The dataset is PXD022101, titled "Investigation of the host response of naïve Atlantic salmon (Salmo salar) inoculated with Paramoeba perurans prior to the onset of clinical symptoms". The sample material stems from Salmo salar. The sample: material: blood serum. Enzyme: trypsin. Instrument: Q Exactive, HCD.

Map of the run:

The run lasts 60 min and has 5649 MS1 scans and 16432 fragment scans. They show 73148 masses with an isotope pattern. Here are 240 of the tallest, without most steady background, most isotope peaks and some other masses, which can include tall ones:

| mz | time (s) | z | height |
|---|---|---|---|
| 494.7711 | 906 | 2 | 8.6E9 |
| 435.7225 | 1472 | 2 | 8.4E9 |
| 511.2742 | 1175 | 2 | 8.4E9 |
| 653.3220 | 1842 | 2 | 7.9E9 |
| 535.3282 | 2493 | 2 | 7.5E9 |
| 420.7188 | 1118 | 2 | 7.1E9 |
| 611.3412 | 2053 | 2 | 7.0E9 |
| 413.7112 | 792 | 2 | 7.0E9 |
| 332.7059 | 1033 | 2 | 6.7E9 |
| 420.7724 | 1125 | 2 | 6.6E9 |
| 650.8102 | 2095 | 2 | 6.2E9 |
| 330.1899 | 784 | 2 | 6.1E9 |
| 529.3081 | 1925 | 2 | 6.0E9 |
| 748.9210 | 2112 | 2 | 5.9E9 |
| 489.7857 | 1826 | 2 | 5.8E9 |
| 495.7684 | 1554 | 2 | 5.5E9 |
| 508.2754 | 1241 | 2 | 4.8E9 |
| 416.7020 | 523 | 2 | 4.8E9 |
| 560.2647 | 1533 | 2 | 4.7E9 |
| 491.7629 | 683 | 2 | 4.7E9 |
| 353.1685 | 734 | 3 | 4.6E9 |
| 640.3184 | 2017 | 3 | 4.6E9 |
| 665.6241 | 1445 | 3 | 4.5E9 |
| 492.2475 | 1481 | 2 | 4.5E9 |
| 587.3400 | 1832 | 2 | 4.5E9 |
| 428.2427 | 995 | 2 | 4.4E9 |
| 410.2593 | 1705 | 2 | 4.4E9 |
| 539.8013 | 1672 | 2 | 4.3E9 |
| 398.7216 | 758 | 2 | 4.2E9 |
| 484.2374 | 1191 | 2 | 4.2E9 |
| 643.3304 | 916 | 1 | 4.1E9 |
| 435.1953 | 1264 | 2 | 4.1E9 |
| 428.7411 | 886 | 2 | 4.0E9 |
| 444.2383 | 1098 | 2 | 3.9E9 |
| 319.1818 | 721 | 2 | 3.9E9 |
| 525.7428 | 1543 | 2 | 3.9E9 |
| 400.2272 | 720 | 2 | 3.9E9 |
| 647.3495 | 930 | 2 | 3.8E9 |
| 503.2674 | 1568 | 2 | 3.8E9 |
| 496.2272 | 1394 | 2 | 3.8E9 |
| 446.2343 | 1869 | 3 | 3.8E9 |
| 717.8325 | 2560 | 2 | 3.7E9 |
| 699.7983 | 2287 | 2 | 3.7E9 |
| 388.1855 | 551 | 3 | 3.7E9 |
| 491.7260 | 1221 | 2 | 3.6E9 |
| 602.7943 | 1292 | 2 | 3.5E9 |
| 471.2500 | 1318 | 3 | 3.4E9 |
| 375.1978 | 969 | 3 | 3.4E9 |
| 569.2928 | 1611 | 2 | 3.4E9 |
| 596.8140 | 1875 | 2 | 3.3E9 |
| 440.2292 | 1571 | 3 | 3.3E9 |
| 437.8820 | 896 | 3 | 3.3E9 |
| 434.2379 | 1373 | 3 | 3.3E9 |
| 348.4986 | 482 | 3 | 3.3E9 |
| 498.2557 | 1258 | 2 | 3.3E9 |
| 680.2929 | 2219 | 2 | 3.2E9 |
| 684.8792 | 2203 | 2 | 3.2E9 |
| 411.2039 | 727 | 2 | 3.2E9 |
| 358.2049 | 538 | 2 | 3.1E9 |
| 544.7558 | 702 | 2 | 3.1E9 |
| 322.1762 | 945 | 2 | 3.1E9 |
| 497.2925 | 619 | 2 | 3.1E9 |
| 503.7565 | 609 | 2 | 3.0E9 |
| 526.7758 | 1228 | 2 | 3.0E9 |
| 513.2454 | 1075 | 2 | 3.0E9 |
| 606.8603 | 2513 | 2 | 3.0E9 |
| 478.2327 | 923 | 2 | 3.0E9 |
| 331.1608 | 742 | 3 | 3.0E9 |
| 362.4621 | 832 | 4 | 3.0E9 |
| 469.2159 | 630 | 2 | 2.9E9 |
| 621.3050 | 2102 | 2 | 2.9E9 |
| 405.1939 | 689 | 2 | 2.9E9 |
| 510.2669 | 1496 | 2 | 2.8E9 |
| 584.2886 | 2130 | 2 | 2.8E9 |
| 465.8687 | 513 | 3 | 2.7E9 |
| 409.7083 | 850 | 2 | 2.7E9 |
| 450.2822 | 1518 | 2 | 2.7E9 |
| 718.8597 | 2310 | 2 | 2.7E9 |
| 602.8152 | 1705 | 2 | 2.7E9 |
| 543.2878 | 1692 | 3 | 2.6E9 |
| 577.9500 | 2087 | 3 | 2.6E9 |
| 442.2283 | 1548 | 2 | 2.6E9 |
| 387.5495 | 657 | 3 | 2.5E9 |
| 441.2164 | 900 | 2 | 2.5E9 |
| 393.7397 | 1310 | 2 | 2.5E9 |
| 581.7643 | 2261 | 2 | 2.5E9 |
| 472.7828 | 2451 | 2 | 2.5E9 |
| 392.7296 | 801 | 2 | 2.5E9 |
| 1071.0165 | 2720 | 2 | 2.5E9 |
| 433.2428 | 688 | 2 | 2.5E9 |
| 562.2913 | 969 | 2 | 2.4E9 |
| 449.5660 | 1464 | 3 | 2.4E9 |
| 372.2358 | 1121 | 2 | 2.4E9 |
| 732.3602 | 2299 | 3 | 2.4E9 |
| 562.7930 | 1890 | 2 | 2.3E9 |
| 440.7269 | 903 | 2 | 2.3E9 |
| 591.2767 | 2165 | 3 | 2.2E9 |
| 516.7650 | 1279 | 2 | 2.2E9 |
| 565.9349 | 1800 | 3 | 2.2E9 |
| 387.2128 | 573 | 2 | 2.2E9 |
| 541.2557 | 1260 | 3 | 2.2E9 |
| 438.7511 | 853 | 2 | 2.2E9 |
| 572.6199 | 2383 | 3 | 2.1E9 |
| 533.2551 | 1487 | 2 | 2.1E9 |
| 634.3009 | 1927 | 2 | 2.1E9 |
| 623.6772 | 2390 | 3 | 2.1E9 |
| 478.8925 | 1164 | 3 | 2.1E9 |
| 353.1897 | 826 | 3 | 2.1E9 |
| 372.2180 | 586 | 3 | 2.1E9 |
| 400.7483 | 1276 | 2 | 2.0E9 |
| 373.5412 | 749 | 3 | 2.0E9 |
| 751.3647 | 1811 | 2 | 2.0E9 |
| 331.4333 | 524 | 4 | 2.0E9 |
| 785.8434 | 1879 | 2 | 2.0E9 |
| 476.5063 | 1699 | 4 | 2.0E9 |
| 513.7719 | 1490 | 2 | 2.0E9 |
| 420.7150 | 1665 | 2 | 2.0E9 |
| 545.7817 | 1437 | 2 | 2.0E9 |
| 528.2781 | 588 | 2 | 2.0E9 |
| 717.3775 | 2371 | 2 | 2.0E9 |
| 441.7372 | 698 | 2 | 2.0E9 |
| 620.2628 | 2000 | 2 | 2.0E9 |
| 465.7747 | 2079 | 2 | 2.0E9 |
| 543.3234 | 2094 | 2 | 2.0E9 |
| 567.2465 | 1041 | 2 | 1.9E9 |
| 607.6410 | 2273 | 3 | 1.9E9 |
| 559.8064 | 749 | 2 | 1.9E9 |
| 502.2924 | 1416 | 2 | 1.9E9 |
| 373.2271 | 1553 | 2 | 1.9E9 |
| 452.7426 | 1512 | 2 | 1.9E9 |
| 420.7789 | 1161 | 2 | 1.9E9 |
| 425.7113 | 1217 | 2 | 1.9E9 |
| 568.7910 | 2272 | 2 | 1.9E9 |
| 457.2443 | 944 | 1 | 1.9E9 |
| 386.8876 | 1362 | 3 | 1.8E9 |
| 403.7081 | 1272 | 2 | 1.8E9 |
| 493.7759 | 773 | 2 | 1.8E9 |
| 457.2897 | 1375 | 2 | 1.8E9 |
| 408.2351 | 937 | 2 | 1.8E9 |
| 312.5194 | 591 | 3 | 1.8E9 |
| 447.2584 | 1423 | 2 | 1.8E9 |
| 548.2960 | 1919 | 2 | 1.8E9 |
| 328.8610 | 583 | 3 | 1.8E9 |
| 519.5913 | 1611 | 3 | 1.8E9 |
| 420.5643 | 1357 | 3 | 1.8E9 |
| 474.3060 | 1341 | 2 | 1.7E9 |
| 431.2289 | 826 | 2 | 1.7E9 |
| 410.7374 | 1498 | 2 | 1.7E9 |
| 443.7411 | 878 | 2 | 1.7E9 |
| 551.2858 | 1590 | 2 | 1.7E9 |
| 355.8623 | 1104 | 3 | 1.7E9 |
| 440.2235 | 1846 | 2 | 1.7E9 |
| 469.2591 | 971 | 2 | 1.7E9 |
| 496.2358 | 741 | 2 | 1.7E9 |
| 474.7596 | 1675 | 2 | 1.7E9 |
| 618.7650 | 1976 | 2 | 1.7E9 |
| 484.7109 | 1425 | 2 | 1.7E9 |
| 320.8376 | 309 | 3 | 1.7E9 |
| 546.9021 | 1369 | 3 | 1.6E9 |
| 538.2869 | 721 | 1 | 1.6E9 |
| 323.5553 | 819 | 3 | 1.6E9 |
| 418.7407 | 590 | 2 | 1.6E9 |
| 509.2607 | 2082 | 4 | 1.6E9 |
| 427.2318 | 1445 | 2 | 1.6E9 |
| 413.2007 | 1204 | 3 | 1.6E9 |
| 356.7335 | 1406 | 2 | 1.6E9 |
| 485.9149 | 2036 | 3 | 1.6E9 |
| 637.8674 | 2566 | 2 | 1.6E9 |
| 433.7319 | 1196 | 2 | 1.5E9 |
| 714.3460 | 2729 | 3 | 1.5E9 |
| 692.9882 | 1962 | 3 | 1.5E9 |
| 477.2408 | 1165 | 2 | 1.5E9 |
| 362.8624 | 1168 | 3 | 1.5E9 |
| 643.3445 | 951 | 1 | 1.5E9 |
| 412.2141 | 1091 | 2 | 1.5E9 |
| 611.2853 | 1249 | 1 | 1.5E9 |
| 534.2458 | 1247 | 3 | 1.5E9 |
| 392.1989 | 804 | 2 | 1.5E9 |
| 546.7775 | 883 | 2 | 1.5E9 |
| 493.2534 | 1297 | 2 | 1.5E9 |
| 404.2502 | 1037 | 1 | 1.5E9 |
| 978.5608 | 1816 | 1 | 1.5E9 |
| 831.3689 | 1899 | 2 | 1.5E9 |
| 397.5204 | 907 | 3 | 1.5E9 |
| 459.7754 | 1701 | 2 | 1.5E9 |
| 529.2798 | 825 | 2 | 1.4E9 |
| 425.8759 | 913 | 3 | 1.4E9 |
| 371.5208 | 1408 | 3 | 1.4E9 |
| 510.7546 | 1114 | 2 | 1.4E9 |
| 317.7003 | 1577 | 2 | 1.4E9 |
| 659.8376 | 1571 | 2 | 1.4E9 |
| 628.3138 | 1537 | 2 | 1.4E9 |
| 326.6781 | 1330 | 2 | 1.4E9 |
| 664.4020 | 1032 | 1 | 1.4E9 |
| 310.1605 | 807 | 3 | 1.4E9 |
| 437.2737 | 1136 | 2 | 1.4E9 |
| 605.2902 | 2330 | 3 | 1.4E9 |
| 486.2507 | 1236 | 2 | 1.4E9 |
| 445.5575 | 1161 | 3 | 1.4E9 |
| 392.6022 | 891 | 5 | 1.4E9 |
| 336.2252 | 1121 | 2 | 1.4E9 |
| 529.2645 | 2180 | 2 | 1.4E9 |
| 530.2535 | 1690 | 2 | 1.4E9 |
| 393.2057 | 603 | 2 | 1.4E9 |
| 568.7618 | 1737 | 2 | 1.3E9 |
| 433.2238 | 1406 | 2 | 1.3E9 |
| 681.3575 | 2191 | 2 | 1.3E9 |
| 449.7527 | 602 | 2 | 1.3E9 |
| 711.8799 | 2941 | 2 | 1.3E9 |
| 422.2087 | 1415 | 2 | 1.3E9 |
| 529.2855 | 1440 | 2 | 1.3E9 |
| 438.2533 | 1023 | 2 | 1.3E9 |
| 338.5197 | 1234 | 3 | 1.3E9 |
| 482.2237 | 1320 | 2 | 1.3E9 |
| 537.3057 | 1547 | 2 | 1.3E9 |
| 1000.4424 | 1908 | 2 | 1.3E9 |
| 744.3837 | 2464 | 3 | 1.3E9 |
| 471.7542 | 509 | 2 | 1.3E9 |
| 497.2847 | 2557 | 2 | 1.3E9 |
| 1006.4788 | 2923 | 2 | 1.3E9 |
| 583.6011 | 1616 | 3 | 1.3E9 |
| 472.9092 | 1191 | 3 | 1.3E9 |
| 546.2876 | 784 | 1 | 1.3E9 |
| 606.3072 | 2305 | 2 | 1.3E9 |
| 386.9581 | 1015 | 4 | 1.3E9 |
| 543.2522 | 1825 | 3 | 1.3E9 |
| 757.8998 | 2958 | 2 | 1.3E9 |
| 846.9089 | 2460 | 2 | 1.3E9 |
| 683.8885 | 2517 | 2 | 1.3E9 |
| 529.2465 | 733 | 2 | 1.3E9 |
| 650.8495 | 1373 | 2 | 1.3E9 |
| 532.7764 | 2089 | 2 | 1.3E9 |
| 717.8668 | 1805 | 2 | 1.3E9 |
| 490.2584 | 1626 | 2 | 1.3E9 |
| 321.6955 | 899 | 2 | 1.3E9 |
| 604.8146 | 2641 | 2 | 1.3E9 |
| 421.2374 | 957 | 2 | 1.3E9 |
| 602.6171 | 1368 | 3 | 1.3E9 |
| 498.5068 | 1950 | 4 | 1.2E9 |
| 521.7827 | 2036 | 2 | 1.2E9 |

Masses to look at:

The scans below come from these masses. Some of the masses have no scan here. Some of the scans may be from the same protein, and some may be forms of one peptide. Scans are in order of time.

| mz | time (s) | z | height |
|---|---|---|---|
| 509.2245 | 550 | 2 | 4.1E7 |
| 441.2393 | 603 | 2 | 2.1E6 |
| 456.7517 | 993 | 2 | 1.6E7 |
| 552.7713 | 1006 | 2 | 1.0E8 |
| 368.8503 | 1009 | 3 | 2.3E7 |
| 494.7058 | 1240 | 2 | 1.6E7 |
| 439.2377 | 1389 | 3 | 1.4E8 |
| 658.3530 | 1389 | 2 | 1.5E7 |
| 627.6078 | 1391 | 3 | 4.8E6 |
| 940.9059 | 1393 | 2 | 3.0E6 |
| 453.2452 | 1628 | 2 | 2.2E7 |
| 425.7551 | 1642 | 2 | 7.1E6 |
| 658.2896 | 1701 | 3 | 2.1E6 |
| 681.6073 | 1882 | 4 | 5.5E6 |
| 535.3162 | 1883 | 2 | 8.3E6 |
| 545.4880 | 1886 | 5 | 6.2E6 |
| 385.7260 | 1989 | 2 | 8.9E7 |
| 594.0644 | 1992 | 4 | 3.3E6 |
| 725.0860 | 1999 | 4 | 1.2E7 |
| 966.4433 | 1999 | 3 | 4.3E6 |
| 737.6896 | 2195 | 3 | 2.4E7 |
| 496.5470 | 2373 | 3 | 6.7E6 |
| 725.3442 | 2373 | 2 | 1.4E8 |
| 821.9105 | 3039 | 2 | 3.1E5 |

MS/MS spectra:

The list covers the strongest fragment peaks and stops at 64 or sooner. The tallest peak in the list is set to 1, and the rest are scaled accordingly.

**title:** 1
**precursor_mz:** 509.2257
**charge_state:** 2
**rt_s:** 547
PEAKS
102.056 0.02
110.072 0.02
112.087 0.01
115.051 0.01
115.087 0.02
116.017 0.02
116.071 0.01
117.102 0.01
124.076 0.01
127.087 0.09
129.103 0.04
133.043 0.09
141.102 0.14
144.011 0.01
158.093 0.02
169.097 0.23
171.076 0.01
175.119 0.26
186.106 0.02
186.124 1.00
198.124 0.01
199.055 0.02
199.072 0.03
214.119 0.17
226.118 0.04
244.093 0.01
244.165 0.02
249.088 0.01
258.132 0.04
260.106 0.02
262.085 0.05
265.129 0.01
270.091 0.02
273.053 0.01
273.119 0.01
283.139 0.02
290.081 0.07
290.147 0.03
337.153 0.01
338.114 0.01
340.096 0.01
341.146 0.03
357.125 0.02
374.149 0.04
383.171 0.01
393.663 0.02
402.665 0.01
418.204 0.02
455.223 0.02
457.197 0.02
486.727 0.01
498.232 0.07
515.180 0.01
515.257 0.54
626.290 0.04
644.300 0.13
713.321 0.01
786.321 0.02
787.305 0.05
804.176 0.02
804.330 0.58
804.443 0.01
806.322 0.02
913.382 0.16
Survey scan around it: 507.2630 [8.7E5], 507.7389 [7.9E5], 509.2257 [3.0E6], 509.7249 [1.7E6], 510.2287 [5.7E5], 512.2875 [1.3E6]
First choice: NVC[+57.0215]EPQDR (almost certain)
What each peak is: 102.056 [E immonium], 112.087 [R-NH3 immonium], 133.043 [C(cam) immonium], 158.093 [y1-NH3], 175.119 [y1], 186.124 [a2], 198.124 [internal PQ-CO], 214.119 [b2], 226.118 [internal PQ], 244.093 [internal QD], 258.132 [y4++], 260.106 [internal VC[+57.0215]], 262.085 [internal C[+57.0215]E-CO], 273.119 [y2-NH3], 290.081 [internal C[+57.0215]E], 290.147 [y2], 341.146 [internal PQD], 357.125 [b3-NH3], 374.149 [b3], 393.663 [y6-H2O++], 402.665 [y6++], 418.204 [y3], 498.232 [y4-NH3], 515.257 [y4], 626.290 [y5-H2O], 644.300 [y5], 786.321 [y6-H2O], 787.305 [y6-NH3], 804.330 [y6]

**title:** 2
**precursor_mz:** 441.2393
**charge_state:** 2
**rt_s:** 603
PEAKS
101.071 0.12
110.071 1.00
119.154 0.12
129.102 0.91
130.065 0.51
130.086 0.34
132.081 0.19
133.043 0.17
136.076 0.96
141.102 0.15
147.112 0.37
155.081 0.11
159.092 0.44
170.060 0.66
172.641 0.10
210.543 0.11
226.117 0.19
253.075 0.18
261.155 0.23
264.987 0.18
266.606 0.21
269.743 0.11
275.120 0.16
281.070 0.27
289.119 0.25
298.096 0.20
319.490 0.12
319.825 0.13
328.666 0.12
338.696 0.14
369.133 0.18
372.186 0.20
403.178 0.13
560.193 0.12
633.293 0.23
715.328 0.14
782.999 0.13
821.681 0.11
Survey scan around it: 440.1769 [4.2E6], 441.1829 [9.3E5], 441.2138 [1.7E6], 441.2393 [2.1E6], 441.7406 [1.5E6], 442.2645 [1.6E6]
First choice: unknown

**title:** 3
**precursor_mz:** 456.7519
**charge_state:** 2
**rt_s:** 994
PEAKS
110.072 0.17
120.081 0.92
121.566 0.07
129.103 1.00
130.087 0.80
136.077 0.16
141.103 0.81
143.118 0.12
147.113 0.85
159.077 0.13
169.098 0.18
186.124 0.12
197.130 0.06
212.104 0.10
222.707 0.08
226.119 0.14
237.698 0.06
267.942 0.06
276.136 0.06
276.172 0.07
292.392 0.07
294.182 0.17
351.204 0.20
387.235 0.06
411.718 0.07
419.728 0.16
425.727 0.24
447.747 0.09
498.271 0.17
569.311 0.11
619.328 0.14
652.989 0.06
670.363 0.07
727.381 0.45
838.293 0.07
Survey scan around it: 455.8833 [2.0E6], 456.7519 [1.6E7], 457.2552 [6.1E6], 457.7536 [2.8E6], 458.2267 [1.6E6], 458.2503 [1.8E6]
First choice: unidentified

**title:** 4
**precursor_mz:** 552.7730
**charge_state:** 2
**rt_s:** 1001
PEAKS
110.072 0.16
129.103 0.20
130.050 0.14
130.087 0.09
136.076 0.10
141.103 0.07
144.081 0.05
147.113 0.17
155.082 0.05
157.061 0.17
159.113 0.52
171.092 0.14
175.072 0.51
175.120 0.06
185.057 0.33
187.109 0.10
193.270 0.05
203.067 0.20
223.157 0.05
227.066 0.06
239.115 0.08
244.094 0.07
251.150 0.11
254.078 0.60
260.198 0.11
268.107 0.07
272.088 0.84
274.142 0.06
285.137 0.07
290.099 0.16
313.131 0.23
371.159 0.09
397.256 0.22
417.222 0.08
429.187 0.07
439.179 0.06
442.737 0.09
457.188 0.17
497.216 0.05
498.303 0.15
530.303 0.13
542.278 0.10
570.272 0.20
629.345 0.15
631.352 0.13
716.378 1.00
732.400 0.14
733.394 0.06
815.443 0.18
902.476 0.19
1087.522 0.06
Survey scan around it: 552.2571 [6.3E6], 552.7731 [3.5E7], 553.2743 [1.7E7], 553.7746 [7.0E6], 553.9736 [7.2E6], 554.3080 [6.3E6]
First choice: DSSVSMTHLK (almost certain)
What each peak is: 110.072 [H immonium], 129.103 [y1-H2O], 130.087 [y1-NH3], 147.113 [y1], 159.113 [internal SV-CO], 175.072 [a2], 185.057 [b2-H2O], 187.109 [internal SV], 203.067 [b2], 223.157 [internal HL-CO], 239.115 [internal TH], 251.150 [internal HL], 260.198 [y2], 272.088 [b3-H2O], 274.142 [internal SSV], 290.099 [b3], 371.159 [b4-H2O], 397.256 [y3], 442.737 [y8-H2O++], 457.188 [internal SMTH], 498.303 [y4], 629.345 [y5], 716.378 [y6], 815.443 [y7], 902.476 [y8]

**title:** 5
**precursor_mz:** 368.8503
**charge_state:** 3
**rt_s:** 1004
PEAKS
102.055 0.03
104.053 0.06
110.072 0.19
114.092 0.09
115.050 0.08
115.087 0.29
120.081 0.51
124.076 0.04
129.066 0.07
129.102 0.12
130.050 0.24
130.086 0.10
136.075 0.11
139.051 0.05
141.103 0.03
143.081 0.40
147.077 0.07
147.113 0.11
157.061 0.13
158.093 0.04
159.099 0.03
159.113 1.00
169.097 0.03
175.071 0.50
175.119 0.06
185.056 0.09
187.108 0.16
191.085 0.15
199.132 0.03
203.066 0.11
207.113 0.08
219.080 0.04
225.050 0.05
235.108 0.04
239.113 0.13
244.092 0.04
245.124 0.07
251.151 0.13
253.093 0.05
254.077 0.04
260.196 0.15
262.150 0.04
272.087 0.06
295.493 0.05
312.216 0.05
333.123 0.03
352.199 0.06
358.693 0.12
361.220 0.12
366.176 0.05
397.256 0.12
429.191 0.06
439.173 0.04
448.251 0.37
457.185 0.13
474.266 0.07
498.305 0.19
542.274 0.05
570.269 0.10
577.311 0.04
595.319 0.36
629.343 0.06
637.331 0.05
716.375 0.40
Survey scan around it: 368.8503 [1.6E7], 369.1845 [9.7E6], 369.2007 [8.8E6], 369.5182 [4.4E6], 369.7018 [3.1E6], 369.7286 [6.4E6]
The same neutral mass as scan 4, in a different charge state and at about the same time. The peaks in common include scan 4's b2, y1, y2, y3, y4, y5 and y6.
First choice: DSSVSMTHLK (almost certain)
What each peak is: 104.053 [M immonium], 110.072 [H immonium], 129.102 [y1-H2O], 130.086 [y1-NH3], 147.113 [y1], 175.071 [a2], 185.056 [b2-H2O], 199.132 [y3++], 203.066 [b2], 260.196 [y2], 272.087 [b3-H2O], 352.199 [internal THL], 358.693 [y6++], 397.256 [y3], 457.185 [internal SMTH], 498.305 [y4], 629.343 [y5], 716.375 [y6]

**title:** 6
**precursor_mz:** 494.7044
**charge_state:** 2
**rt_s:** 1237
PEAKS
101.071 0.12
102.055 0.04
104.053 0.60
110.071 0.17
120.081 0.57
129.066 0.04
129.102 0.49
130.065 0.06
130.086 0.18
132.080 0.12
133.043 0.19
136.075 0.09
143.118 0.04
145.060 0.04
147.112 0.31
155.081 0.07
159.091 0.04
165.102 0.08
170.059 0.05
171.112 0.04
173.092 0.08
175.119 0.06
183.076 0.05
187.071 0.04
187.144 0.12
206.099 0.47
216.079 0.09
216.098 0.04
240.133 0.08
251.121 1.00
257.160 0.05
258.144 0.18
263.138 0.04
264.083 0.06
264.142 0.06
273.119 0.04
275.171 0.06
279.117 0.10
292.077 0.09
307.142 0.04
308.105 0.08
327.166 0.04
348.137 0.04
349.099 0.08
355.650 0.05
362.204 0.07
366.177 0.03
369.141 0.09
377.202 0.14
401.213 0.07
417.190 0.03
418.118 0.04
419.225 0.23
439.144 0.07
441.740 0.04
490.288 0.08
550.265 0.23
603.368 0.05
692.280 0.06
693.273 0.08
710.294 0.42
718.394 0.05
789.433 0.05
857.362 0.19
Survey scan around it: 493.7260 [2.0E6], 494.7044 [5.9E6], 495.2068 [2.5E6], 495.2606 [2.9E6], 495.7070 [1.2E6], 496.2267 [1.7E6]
First choice: MFC[+57.0215]MGSQK (almost certain)
What each peak is: 101.071 [Q immonium], 104.053 [M immonium], 120.081 [F immonium], 129.102 [y1-H2O], 130.086 [y1-NH3], 133.043 [C(cam) immonium], 145.060 [internal GS], 147.112 [y1], 216.098 [internal SQ], 251.121 [a2], 257.160 [y2-H2O], 258.144 [y2-NH3], 264.083 [internal C[+57.0215]M-CO], 273.119 [internal GSQ], 275.171 [y2], 279.117 [b2], 292.077 [internal C[+57.0215]M], 308.105 [internal FC[+57.0215]], 349.099 [internal C[+57.0215]MG], 355.650 [y6++], 362.204 [y3], 401.213 [y4-H2O], 419.225 [y4], 439.144 [b3], 550.265 [y5], 692.280 [y6-H2O], 693.273 [y6-NH3], 710.294 [y6], 857.362 [y7]

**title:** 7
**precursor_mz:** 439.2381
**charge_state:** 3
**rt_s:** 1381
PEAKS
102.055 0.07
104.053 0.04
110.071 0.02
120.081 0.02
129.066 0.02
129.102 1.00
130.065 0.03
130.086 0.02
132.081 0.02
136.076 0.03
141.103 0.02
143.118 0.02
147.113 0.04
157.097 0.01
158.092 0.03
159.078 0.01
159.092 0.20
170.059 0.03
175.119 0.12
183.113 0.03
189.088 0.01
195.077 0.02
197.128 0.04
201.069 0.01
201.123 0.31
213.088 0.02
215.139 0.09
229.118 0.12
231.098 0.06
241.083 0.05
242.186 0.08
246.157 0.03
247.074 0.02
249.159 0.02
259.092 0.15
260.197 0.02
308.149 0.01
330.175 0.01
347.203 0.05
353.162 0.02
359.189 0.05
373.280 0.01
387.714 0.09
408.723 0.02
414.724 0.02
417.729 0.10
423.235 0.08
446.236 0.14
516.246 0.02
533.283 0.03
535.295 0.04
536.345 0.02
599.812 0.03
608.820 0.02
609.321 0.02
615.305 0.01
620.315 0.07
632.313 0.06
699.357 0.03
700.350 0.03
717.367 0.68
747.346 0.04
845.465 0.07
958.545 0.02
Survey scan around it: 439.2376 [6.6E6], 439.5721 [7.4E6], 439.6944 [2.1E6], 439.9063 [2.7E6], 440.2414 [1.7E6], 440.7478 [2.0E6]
First choice: VEEIKPSWTAR (almost certain)
What each peak is: 102.055 [E immonium], 158.092 [y1-NH3], 159.092 [W immonium], 175.119 [y1], 201.123 [a2], 229.118 [b2], 231.098 [internal EE-CO], 241.083 [internal EE-H2O], 242.186 [internal IK], 246.157 [y2], 259.092 [internal EE], 330.175 [y3-NH3], 347.203 [y3], 359.189 [y6++], 414.724 [y7-NH3++], 423.235 [y7++], 533.283 [y4], 535.295 [y9-H2O++], 599.812 [y10-H2O++], 608.820 [y10++], 609.321 [y10++ isotope], 620.315 [y5], 699.357 [y6-H2O], 717.367 [y6], 845.465 [y7], 958.545 [y8]

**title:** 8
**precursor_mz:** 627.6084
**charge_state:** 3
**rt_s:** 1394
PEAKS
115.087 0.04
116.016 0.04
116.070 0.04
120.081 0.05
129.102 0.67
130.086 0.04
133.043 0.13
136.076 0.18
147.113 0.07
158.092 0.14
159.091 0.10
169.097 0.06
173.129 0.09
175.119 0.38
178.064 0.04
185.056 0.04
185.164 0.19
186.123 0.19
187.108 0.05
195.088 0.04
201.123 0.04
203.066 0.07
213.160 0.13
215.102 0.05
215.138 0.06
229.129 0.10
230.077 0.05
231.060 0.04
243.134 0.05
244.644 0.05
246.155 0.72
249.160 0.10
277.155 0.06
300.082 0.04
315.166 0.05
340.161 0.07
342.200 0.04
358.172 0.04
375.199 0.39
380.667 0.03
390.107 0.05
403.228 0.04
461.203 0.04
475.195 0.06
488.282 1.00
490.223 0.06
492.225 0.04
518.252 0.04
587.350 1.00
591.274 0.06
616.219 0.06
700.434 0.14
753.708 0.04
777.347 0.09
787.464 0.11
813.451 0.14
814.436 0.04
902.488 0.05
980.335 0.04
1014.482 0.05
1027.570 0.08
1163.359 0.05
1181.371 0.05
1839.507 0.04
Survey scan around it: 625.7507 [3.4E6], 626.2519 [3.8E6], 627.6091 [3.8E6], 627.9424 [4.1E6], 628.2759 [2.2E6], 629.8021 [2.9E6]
First choice: GKEC[+57.0215]C[+57.0215]NDDDSLVLEAR (almost certain)
What each peak is: 133.043 [C(cam) immonium], 158.092 [y1-NH3], 169.097 [b2-NH3], 173.129 [internal SL-CO], 175.119 [y1], 185.056 [internal DS-H2O], 185.164 [internal LV-CO], 186.123 [b2], 201.123 [internal SL], 203.066 [internal DS], 213.160 [internal LV], 215.138 [internal LE-CO], 229.129 [y2-NH3], 230.077 [internal ND], 231.060 [internal DD], 243.134 [internal LE], 244.644 [y4++], 246.155 [y2], 315.166 [b3], 342.200 [internal VLE], 358.172 [y3-NH3], 375.199 [y3], 390.107 [internal C[+57.0215]ND], 475.195 [b4], 488.282 [y4], 587.350 [y5], 700.434 [y6], 787.464 [y7], 902.488 [y8], 1181.371 [b10]

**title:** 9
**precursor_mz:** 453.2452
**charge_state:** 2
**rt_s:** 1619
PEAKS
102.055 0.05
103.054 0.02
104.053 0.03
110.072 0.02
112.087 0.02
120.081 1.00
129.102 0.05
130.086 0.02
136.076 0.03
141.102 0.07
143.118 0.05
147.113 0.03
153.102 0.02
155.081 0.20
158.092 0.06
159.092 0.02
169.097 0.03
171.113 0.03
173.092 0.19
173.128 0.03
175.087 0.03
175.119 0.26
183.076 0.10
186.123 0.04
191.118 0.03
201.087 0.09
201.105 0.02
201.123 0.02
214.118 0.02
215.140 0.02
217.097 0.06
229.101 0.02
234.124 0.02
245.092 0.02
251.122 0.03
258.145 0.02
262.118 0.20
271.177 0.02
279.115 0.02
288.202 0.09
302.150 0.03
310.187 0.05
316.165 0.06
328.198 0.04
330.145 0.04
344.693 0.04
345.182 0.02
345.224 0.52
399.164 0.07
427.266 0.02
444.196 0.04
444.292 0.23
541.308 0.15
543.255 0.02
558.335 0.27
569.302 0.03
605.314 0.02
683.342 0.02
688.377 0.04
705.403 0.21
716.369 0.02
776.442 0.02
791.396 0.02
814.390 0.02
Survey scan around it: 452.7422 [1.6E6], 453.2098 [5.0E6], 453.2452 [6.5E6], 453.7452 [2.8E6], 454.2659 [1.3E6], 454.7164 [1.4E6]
First choice: EAFNVGIR (almost certain)
What each peak is: 102.055 [a1], 112.087 [R-NH3 immonium], 120.081 [F immonium], 143.118 [internal GI-CO], 158.092 [y1-NH3], 171.113 [internal GI], 173.092 [a2], 175.119 [y1], 183.076 [b2-H2O], 186.123 [internal NV-CO], 201.087 [b2], 214.118 [internal NV], 234.124 [internal FN-CO], 262.118 [internal FN], 271.177 [y2-NH3], 288.202 [y2], 328.198 [y3-NH3], 330.145 [b3-H2O], 344.693 [y6-NH3++], 345.224 [y3], 427.266 [y4-NH3], 444.292 [y4], 541.308 [y5-NH3], 543.255 [b5-H2O], 558.335 [y5], 688.377 [y6-NH3], 705.403 [y6], 776.442 [y7]

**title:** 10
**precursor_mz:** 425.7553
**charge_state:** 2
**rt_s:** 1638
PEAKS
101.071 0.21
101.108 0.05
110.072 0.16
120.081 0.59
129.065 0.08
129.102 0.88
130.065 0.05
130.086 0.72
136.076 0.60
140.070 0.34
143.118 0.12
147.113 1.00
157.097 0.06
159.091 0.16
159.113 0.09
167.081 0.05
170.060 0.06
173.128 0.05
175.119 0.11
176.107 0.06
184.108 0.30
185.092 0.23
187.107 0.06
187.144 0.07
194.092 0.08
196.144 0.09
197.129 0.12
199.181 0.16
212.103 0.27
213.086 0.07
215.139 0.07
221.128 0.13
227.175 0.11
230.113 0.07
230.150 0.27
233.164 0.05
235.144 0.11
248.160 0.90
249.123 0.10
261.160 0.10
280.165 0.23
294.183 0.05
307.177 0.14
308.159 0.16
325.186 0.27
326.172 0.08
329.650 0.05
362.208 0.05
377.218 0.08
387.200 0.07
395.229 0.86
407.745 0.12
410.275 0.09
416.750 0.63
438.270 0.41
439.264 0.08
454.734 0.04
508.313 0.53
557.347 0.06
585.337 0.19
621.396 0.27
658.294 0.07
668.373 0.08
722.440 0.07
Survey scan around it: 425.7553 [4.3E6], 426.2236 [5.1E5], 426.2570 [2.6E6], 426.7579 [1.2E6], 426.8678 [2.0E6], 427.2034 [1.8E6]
First choice: QTLLFTK (almost certain)
What each peak is: 101.071 [a1], 101.108 [K immonium], 120.081 [F immonium], 129.102 [y1-H2O], 130.086 [y1-NH3], 147.113 [y1], 187.144 [internal TL-CO], 197.129 [internal TL-H2O], 199.181 [internal LL-CO], 212.103 [b2-H2O], 213.086 [b2-NH3], 215.139 [internal TL], 221.128 [internal FT-CO], 227.175 [internal LL], 230.113 [b2], 230.150 [y2-H2O], 233.164 [internal LF-CO], 248.160 [y2], 249.123 [internal FT], 261.160 [internal LF], 325.186 [b3-H2O], 326.172 [b3-NH3], 362.208 [internal LFT], 377.218 [y3-H2O], 395.229 [y3], 416.750 [prec-H2O++], 438.270 [b4-H2O], 508.313 [y4], 585.337 [b5-H2O], 621.396 [y5], 722.440 [y6]

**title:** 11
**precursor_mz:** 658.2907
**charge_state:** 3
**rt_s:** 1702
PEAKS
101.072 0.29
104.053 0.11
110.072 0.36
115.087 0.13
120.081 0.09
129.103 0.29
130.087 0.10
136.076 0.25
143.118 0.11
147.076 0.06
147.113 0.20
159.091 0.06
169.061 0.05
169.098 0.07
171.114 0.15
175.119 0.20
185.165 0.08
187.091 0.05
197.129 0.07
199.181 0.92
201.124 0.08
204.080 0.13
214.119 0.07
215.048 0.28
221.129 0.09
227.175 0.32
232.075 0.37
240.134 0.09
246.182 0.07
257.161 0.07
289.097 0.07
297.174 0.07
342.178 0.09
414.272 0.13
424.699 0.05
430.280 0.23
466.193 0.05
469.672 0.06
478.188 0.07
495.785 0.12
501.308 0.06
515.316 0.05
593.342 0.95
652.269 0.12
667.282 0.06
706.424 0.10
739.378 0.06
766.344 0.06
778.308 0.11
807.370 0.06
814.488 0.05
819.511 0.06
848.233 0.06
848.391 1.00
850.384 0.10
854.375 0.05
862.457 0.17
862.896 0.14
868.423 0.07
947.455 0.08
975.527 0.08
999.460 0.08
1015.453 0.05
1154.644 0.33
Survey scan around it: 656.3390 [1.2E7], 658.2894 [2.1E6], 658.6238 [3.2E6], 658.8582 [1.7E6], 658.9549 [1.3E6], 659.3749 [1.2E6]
First choice: AC[+57.0215]QGQETNHVPVWC[+57.0215]MR (highly likely)
What each peak is: 101.072 [Q immonium], 104.053 [M immonium], 110.072 [H immonium], 159.091 [W immonium], 175.119 [y1], 204.080 [a2], 232.075 [b2], 424.699 [y6++], 466.193 [y3], 652.269 [y4], 807.370 [y13++], 848.391 [y6], 947.455 [y7]

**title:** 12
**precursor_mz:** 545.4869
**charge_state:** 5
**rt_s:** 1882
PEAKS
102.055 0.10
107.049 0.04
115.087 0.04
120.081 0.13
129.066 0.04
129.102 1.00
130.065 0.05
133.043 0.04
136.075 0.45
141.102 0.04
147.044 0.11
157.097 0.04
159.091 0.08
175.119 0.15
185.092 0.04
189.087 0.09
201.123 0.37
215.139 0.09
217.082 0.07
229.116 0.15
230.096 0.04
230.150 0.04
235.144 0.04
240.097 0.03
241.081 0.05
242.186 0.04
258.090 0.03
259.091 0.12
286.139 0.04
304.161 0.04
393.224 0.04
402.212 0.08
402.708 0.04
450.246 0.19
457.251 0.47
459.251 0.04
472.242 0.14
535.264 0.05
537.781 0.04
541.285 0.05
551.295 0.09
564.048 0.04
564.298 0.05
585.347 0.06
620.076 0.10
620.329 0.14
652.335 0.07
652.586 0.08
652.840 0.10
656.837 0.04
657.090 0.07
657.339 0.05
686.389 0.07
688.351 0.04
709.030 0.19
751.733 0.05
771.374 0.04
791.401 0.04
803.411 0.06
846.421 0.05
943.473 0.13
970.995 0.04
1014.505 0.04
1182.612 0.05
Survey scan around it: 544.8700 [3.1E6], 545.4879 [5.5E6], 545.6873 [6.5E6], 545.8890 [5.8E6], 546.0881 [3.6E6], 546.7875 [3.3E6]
First choice: VEEIKPSWTARPIC[+57.0215]LPC[+57.0215]TKPANR (almost certain)
What each peak is: 102.055 [E immonium], 133.043 [C(cam) immonium], 159.091 [W immonium], 175.119 [y1], 201.123 [a2], 229.116 [b2], 457.251 [y4], 472.242 [y8++], 585.347 [y5], 656.837 [y11-NH3++], 657.339 [y11-NH3++ isotope], 686.389 [y6], 709.030 [y18+++], 751.733 [y19+++], 846.421 [y7], 943.473 [y8], 970.995 [y16++], 1014.505 [y17++], 1182.612 [b20++]

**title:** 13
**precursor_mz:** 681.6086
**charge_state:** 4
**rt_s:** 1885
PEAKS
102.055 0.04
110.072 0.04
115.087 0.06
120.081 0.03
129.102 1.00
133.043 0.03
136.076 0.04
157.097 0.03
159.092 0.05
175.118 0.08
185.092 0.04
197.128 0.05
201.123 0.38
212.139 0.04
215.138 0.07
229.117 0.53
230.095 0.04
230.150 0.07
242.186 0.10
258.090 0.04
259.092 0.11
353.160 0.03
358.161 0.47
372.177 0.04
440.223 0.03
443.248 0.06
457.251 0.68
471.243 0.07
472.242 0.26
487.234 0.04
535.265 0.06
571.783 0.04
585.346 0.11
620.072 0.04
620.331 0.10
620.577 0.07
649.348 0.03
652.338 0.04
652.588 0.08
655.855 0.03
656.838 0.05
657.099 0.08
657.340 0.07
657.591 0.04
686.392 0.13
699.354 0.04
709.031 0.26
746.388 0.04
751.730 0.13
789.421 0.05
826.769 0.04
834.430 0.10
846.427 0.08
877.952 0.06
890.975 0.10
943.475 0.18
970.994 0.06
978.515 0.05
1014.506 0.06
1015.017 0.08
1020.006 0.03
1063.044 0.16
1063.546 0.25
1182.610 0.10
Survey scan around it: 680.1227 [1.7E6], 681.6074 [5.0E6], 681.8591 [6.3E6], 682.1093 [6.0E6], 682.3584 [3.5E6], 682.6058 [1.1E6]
The same neutral mass as scan 12, in a different charge state and at about the same time. Shared peaks include scan 12's y6, y7, y8, y8++, y16++, y17++, y18+++ and y19+++.
First choice: VEEIKPSWTARPIC[+57.0215]LPC[+57.0215]TKPANR (almost certain)
What each peak is: 102.055 [E immonium], 133.043 [C(cam) immonium], 157.097 [internal PS-CO], 159.092 [W immonium], 175.118 [y1], 185.092 [internal PS], 201.123 [a2], 212.139 [internal TK-H2O], 229.117 [b2], 230.095 [internal PC[+57.0215]-CO], 230.150 [internal TK], 242.186 [internal IK], 258.090 [internal PC[+57.0215]], 259.092 [internal EE], 358.161 [b3], 372.177 [internal EEI], 440.223 [y4-NH3], 443.248 [a4], 457.251 [y4], 471.243 [b4], 472.242 [y8++], 487.234 [internal PC[+57.0215]TK], 585.346 [y5], 649.348 [b11++], 656.838 [y22++++], 686.392 [y6], 699.354 [internal PSWTAR], 709.031 [y18+++], 751.730 [y19+++], 789.421 [y20+++], 834.430 [b14++], 846.427 [y7], 877.952 [y15++], 890.975 [b15++], 943.475 [y8], 970.994 [y16++], 1014.506 [y17++], 1063.044 [y18++], 1063.546 [y18++ isotope], 1182.610 [b20++]

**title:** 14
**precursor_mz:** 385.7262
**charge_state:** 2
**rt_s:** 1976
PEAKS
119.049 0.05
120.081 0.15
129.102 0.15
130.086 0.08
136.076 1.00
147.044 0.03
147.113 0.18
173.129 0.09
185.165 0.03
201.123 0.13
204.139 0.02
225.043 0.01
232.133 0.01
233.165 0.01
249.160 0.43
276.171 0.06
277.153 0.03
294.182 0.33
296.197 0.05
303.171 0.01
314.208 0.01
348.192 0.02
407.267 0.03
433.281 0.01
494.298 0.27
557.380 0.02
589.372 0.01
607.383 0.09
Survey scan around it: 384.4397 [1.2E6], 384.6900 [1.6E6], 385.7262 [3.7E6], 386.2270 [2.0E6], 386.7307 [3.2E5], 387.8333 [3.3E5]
First choice: unidentified

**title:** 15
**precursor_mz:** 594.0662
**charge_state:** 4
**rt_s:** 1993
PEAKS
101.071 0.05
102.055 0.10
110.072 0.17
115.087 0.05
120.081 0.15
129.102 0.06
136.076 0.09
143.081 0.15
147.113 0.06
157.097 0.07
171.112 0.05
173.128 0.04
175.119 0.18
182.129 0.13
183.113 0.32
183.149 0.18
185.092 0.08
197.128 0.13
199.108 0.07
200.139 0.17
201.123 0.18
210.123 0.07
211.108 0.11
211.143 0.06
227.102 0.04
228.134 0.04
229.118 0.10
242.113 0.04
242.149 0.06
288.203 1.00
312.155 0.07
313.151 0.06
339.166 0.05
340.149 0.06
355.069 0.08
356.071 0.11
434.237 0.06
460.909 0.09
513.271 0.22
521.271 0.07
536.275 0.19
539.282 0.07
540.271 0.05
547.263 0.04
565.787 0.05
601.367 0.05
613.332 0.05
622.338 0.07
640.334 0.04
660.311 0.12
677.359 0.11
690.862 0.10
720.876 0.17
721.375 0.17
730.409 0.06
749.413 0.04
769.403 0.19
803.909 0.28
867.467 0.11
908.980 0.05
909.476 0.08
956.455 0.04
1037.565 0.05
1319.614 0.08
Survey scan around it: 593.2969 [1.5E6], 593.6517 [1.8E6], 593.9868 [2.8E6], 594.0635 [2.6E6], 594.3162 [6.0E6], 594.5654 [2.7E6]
First choice: QVEVTPLPEHLTNC[+57.0215]VRPDIR (highly likely)
What each peak is: 101.071 [a1], 102.055 [E immonium], 110.072 [H immonium], 171.112 [internal TP-CO], 173.128 [internal VT-CO], 175.119 [y1], 183.113 [internal VT-H2O], 183.149 [internal PL-CO], 199.108 [internal TP], 200.139 [a2], 201.123 [internal VT], 210.123 [b2-H2O], 211.108 [b2-NH3], 211.143 [internal PL], 227.102 [internal PE], 228.134 [b2], 229.118 [internal VE], 288.203 [y2], 339.166 [b3-H2O], 340.149 [b3-NH3], 460.909 [y11+++], 536.275 [y13+++], 539.282 [b5-H2O], 540.271 [b5-NH3], 613.332 [b11-H2O++], 622.338 [b11++], 690.862 [y11++], 720.876 [b13-H2O++], 721.375 [b13-NH3++], 749.413 [b7-H2O], 803.909 [y13++], 908.980 [y15++], 909.476 [y15++ isotope]
Likely co-fragmented peptide: AAVPSGASTGIHEALELR (3+, m/z 593.65): 143.081 [b2], 242.149 [b3], 601.367 [y5], 730.409 [y6], 867.467 [y7]

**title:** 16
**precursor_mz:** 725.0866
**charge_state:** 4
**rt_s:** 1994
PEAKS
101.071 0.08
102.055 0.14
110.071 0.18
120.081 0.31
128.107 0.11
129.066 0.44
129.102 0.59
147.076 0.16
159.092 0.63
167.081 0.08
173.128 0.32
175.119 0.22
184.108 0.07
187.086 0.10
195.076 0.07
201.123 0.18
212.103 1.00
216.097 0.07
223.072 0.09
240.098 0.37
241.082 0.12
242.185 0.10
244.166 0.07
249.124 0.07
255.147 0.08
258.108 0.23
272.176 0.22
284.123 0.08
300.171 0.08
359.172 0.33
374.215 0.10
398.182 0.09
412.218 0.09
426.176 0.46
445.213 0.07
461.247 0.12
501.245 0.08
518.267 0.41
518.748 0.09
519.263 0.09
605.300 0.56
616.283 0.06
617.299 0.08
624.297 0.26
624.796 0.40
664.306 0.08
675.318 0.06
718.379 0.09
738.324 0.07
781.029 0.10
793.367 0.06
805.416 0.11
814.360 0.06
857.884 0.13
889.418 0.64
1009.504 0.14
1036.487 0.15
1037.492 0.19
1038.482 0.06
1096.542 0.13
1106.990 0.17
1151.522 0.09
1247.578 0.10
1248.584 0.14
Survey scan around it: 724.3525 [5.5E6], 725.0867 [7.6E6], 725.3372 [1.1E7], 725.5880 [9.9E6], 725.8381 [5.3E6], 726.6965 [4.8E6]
First choice: EQWLKPGESQSFSC[+57.0215]HSGFSLSGSAQR (almost certain)
What each peak is: 101.071 [Q immonium], 102.055 [a1], 110.071 [H immonium], 120.081 [F immonium], 159.092 [W immonium], 175.119 [y1], 216.097 [internal SQ], 240.098 [b2-H2O], 241.082 [b2-NH3], 242.185 [internal LK], 258.108 [b2], 272.176 [internal WL-CO], 284.123 [internal PGE], 300.171 [internal WL], 374.215 [y3], 426.176 [b3-H2O], 461.247 [y4], 501.245 [y5-NH3], 518.267 [y5], 605.300 [y6], 617.299 [y12++], 718.379 [y7], 738.324 [y21+++], 781.029 [y22+++], 805.416 [y8], 814.360 [y15++], 857.884 [y16++], 1009.504 [y10], 1038.482 [b9-NH3], 1096.542 [y11], 1106.990 [y21++]
Likely co-fragmented peptide: VTPNFPQYYYR (2+, m/z 724.35): 201.123 [b2], 412.218 [b4], 664.306 [y4], 889.418 [y6], 1036.487 [y7], 1247.578 [y9]

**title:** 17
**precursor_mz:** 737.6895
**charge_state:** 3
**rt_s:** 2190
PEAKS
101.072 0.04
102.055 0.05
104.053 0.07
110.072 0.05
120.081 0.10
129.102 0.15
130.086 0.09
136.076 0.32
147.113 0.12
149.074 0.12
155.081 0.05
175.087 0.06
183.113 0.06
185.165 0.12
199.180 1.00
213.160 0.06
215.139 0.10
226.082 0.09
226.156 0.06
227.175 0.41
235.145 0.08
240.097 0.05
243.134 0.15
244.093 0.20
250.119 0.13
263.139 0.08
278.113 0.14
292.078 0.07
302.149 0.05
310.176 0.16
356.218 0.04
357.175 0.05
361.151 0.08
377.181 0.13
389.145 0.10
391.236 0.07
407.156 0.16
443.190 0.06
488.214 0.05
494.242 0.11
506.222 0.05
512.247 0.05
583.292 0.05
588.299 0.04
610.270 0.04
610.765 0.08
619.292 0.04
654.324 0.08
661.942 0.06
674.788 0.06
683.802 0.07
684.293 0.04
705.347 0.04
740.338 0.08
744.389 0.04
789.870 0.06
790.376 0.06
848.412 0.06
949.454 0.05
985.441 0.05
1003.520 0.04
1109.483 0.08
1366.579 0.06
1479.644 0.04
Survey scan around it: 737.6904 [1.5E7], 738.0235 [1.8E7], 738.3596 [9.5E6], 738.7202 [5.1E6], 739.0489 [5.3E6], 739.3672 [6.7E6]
First choice: unassigned

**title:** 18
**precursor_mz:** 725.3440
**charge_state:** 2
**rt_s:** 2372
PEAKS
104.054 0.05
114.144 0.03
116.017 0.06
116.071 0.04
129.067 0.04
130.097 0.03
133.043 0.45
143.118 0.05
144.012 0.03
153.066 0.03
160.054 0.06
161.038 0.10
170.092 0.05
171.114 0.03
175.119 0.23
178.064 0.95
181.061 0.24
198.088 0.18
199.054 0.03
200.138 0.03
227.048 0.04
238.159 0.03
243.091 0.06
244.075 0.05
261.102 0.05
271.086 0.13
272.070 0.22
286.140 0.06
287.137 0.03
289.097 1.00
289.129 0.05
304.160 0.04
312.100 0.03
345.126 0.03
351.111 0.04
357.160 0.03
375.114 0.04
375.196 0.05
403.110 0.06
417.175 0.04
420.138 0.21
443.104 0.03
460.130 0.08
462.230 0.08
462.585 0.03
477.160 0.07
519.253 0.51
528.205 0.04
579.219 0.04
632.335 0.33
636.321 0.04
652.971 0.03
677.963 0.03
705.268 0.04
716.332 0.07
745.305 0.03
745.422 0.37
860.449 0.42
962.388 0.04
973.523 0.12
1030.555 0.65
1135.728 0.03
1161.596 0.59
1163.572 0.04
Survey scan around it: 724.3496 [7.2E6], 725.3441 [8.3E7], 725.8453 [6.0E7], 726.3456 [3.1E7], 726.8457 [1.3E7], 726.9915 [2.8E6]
First choice: C[+57.0215]QMGLDLLGSAER (almost certain)
What each peak is: 104.054 [M immonium], 133.043 [a1], 143.118 [internal GL-CO], 171.114 [internal GL], 175.119 [y1], 261.102 [a2], 271.086 [b2-H2O], 272.070 [b2-NH3], 286.140 [internal GLD], 287.137 [y2-NH3], 289.097 [b2], 304.160 [y2], 375.196 [y3], 403.110 [b3-NH3], 420.138 [b3], 460.130 [b4-NH3], 462.230 [y4], 477.160 [b4], 519.253 [y5], 632.335 [y6], 636.321 [y12-H2O++], 705.268 [b6], 716.332 [prec-H2O++], 745.422 [y7], 860.449 [y8], 973.523 [y9], 1030.555 [y10], 1161.596 [y11]

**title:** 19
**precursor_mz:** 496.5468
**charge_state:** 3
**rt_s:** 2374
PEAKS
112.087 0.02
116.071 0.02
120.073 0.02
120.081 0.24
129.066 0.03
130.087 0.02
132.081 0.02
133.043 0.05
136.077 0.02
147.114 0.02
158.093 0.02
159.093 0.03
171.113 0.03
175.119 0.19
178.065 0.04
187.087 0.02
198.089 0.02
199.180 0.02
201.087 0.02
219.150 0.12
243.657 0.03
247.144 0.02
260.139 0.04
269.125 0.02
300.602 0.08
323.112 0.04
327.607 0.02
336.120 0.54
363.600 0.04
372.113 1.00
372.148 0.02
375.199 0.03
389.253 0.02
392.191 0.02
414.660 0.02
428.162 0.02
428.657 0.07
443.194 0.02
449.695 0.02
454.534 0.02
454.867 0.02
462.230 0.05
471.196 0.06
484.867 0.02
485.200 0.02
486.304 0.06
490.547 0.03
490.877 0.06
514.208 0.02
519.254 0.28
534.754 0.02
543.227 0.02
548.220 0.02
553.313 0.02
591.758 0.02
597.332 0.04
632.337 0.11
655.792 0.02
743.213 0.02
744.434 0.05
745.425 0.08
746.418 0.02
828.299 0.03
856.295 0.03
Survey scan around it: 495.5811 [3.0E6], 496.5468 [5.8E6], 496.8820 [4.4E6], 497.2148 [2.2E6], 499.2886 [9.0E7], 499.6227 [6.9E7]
Against scan 18, the neutral mass is about 37.95 Da heavier. Recurring here: that scan's y1, y3, y4, y5, y6 and y7. Shifted by that mass: scan 18's b6 to 743.213.
First choice: C[+57.0215]QMGLDLLGSAER with a calcium ion in place of two protons (+37.947 Da) (unlocalised) (highly likely)
What each peak is: 112.087 [R-NH3 immonium], 133.043 [a1], 158.093 [y1-NH3], 175.119 [y1], 375.199 [y3], 449.695 [y8++], 462.230 [y4], 490.547 [prec-H2O+++], 490.877 [prec-NH3+++], 519.254 [y5], 534.754 [y10++], 591.758 [y11-NH3++], 632.337 [y6], 655.792 [y12-NH3++], 743.213 [b6], 745.425 [y7], 856.295 [b7]

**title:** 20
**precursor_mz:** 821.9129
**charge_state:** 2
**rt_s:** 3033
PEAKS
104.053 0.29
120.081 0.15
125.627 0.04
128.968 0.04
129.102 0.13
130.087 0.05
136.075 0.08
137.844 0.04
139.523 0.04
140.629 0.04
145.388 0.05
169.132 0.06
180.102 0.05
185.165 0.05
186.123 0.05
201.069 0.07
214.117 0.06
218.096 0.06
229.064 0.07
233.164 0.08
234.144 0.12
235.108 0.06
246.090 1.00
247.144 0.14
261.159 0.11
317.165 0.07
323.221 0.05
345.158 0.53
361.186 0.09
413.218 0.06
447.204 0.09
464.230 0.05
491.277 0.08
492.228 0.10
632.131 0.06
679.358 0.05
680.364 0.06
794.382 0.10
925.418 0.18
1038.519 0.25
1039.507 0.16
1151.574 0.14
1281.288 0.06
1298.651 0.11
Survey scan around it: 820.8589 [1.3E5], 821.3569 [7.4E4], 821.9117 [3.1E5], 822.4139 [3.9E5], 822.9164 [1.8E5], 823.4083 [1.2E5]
First choice: MNVFILMDTSGSISK (almost certain)
What each peak is: 104.053 [M immonium], 120.081 [F immonium], 129.102 [y1-H2O], 130.087 [y1-NH3], 186.123 [internal NV-CO], 214.117 [internal NV], 218.096 [a2], 229.064 [b2-NH3], 233.164 [internal FI-CO], 234.144 [y2], 246.090 [b2], 247.144 [internal VF], 261.159 [internal FI], 317.165 [a3], 345.158 [b3], 361.186 [internal NVF], 464.230 [a4], 491.277 [y5], 492.228 [b4], 679.358 [y7], 794.382 [y8], 925.418 [y9], 1038.519 [y10], 1298.651 [y12]

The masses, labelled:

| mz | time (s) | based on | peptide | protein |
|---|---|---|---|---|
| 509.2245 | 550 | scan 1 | NVC[+57.0215]EPQDR | C3/C5 convertase (A0A1S3NRD5) |
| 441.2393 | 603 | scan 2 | not assigned | - |
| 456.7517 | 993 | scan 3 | not assigned | - |
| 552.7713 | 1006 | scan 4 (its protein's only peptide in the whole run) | DSSVSMTHLK | Uncharacterized protein isoform X1 (A0ABM3EY48) (rests on one peptide) |
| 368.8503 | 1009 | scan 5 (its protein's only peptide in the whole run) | DSSVSMTHLK | Uncharacterized protein isoform X1 (A0ABM3EY48) (rests on one peptide) |
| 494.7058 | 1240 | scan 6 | MFC[+57.0215]MGSQK | prozb |
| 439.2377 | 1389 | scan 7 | VEEIKPSWTAR | C3/C5 convertase (A0A1S3NRD5) |
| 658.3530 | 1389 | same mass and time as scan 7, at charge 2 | VEEIKPSWTAR | C3/C5 convertase (A0A1S3NRD5) |
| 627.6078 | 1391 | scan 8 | GKEC[+57.0215]C[+57.0215]NDDDSLVLEAR | TCO2 |
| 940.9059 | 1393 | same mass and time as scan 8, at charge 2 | GKEC[+57.0215]C[+57.0215]NDDDSLVLEAR | TCO2 |
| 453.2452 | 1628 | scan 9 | EAFNVGIR | bhmt |
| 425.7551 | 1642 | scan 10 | QTLLFTK | prozb |
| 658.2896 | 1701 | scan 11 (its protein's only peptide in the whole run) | AC[+57.0215]QGQETNHVPVWC[+57.0215]MR | Uroporphyrinogen decarboxylase (A0A1S3LYL2) (rests on one peptide) |
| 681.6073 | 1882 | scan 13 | VEEIKPSWTARPIC[+57.0215]LPC[+57.0215]TKPANR | C3/C5 convertase (A0A1S3NRD5) |
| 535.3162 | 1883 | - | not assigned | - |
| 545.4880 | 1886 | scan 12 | VEEIKPSWTARPIC[+57.0215]LPC[+57.0215]TKPANR | C3/C5 convertase (A0A1S3NRD5) |
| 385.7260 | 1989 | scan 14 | not assigned | - |
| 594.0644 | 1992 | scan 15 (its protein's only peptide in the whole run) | QVEVTPLPEHLTNC[+57.0215]VRPDIR | LOW QUALITY PROTEIN: ectonucleotide pyrophosphatase/phosphodiesterase family member 2-like (A0ABM3D1C0) (rests on one peptide) |
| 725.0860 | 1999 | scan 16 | EQWLKPGESQSFSC[+57.0215]HSGFSLSGSAQR | C3/C5 convertase (A0A1S3NRD5) |
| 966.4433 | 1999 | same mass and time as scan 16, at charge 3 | EQWLKPGESQSFSC[+57.0215]HSGFSLSGSAQR | C3/C5 convertase (A0A1S3NRD5) |
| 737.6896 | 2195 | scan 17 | not assigned | - |
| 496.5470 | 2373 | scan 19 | C[+57.0215]QMGLDLLGSAER and a calcium ion in place of two protons (+37.947 Da), position not fixed by the fragments | C3/C5 convertase (A0A1S3NRD5) |
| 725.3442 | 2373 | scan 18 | C[+57.0215]QMGLDLLGSAER | C3/C5 convertase (A0A1S3NRD5) |
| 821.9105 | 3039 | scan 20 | MNVFILMDTSGSISK | C3/C5 convertase (A0A1S3NRD5) |

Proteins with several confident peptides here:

- Scans 1, 7, 12, 13, 16, 18, 19 and 20: 6 peptides of C3/C5 convertase (si:ch1073-280e3.1, A0A1S3NRD5). These scans cover residues 142-167, 215-227, 293-307, 622-644 and 764-771 of its 808 residues.
- Scans 6 and 10: 2 peptides of Vitamin K-dependent protein Z (prozb, A0A1S3MXU2). These scans cover residues 351-358 and 414-420 of its 452 residues.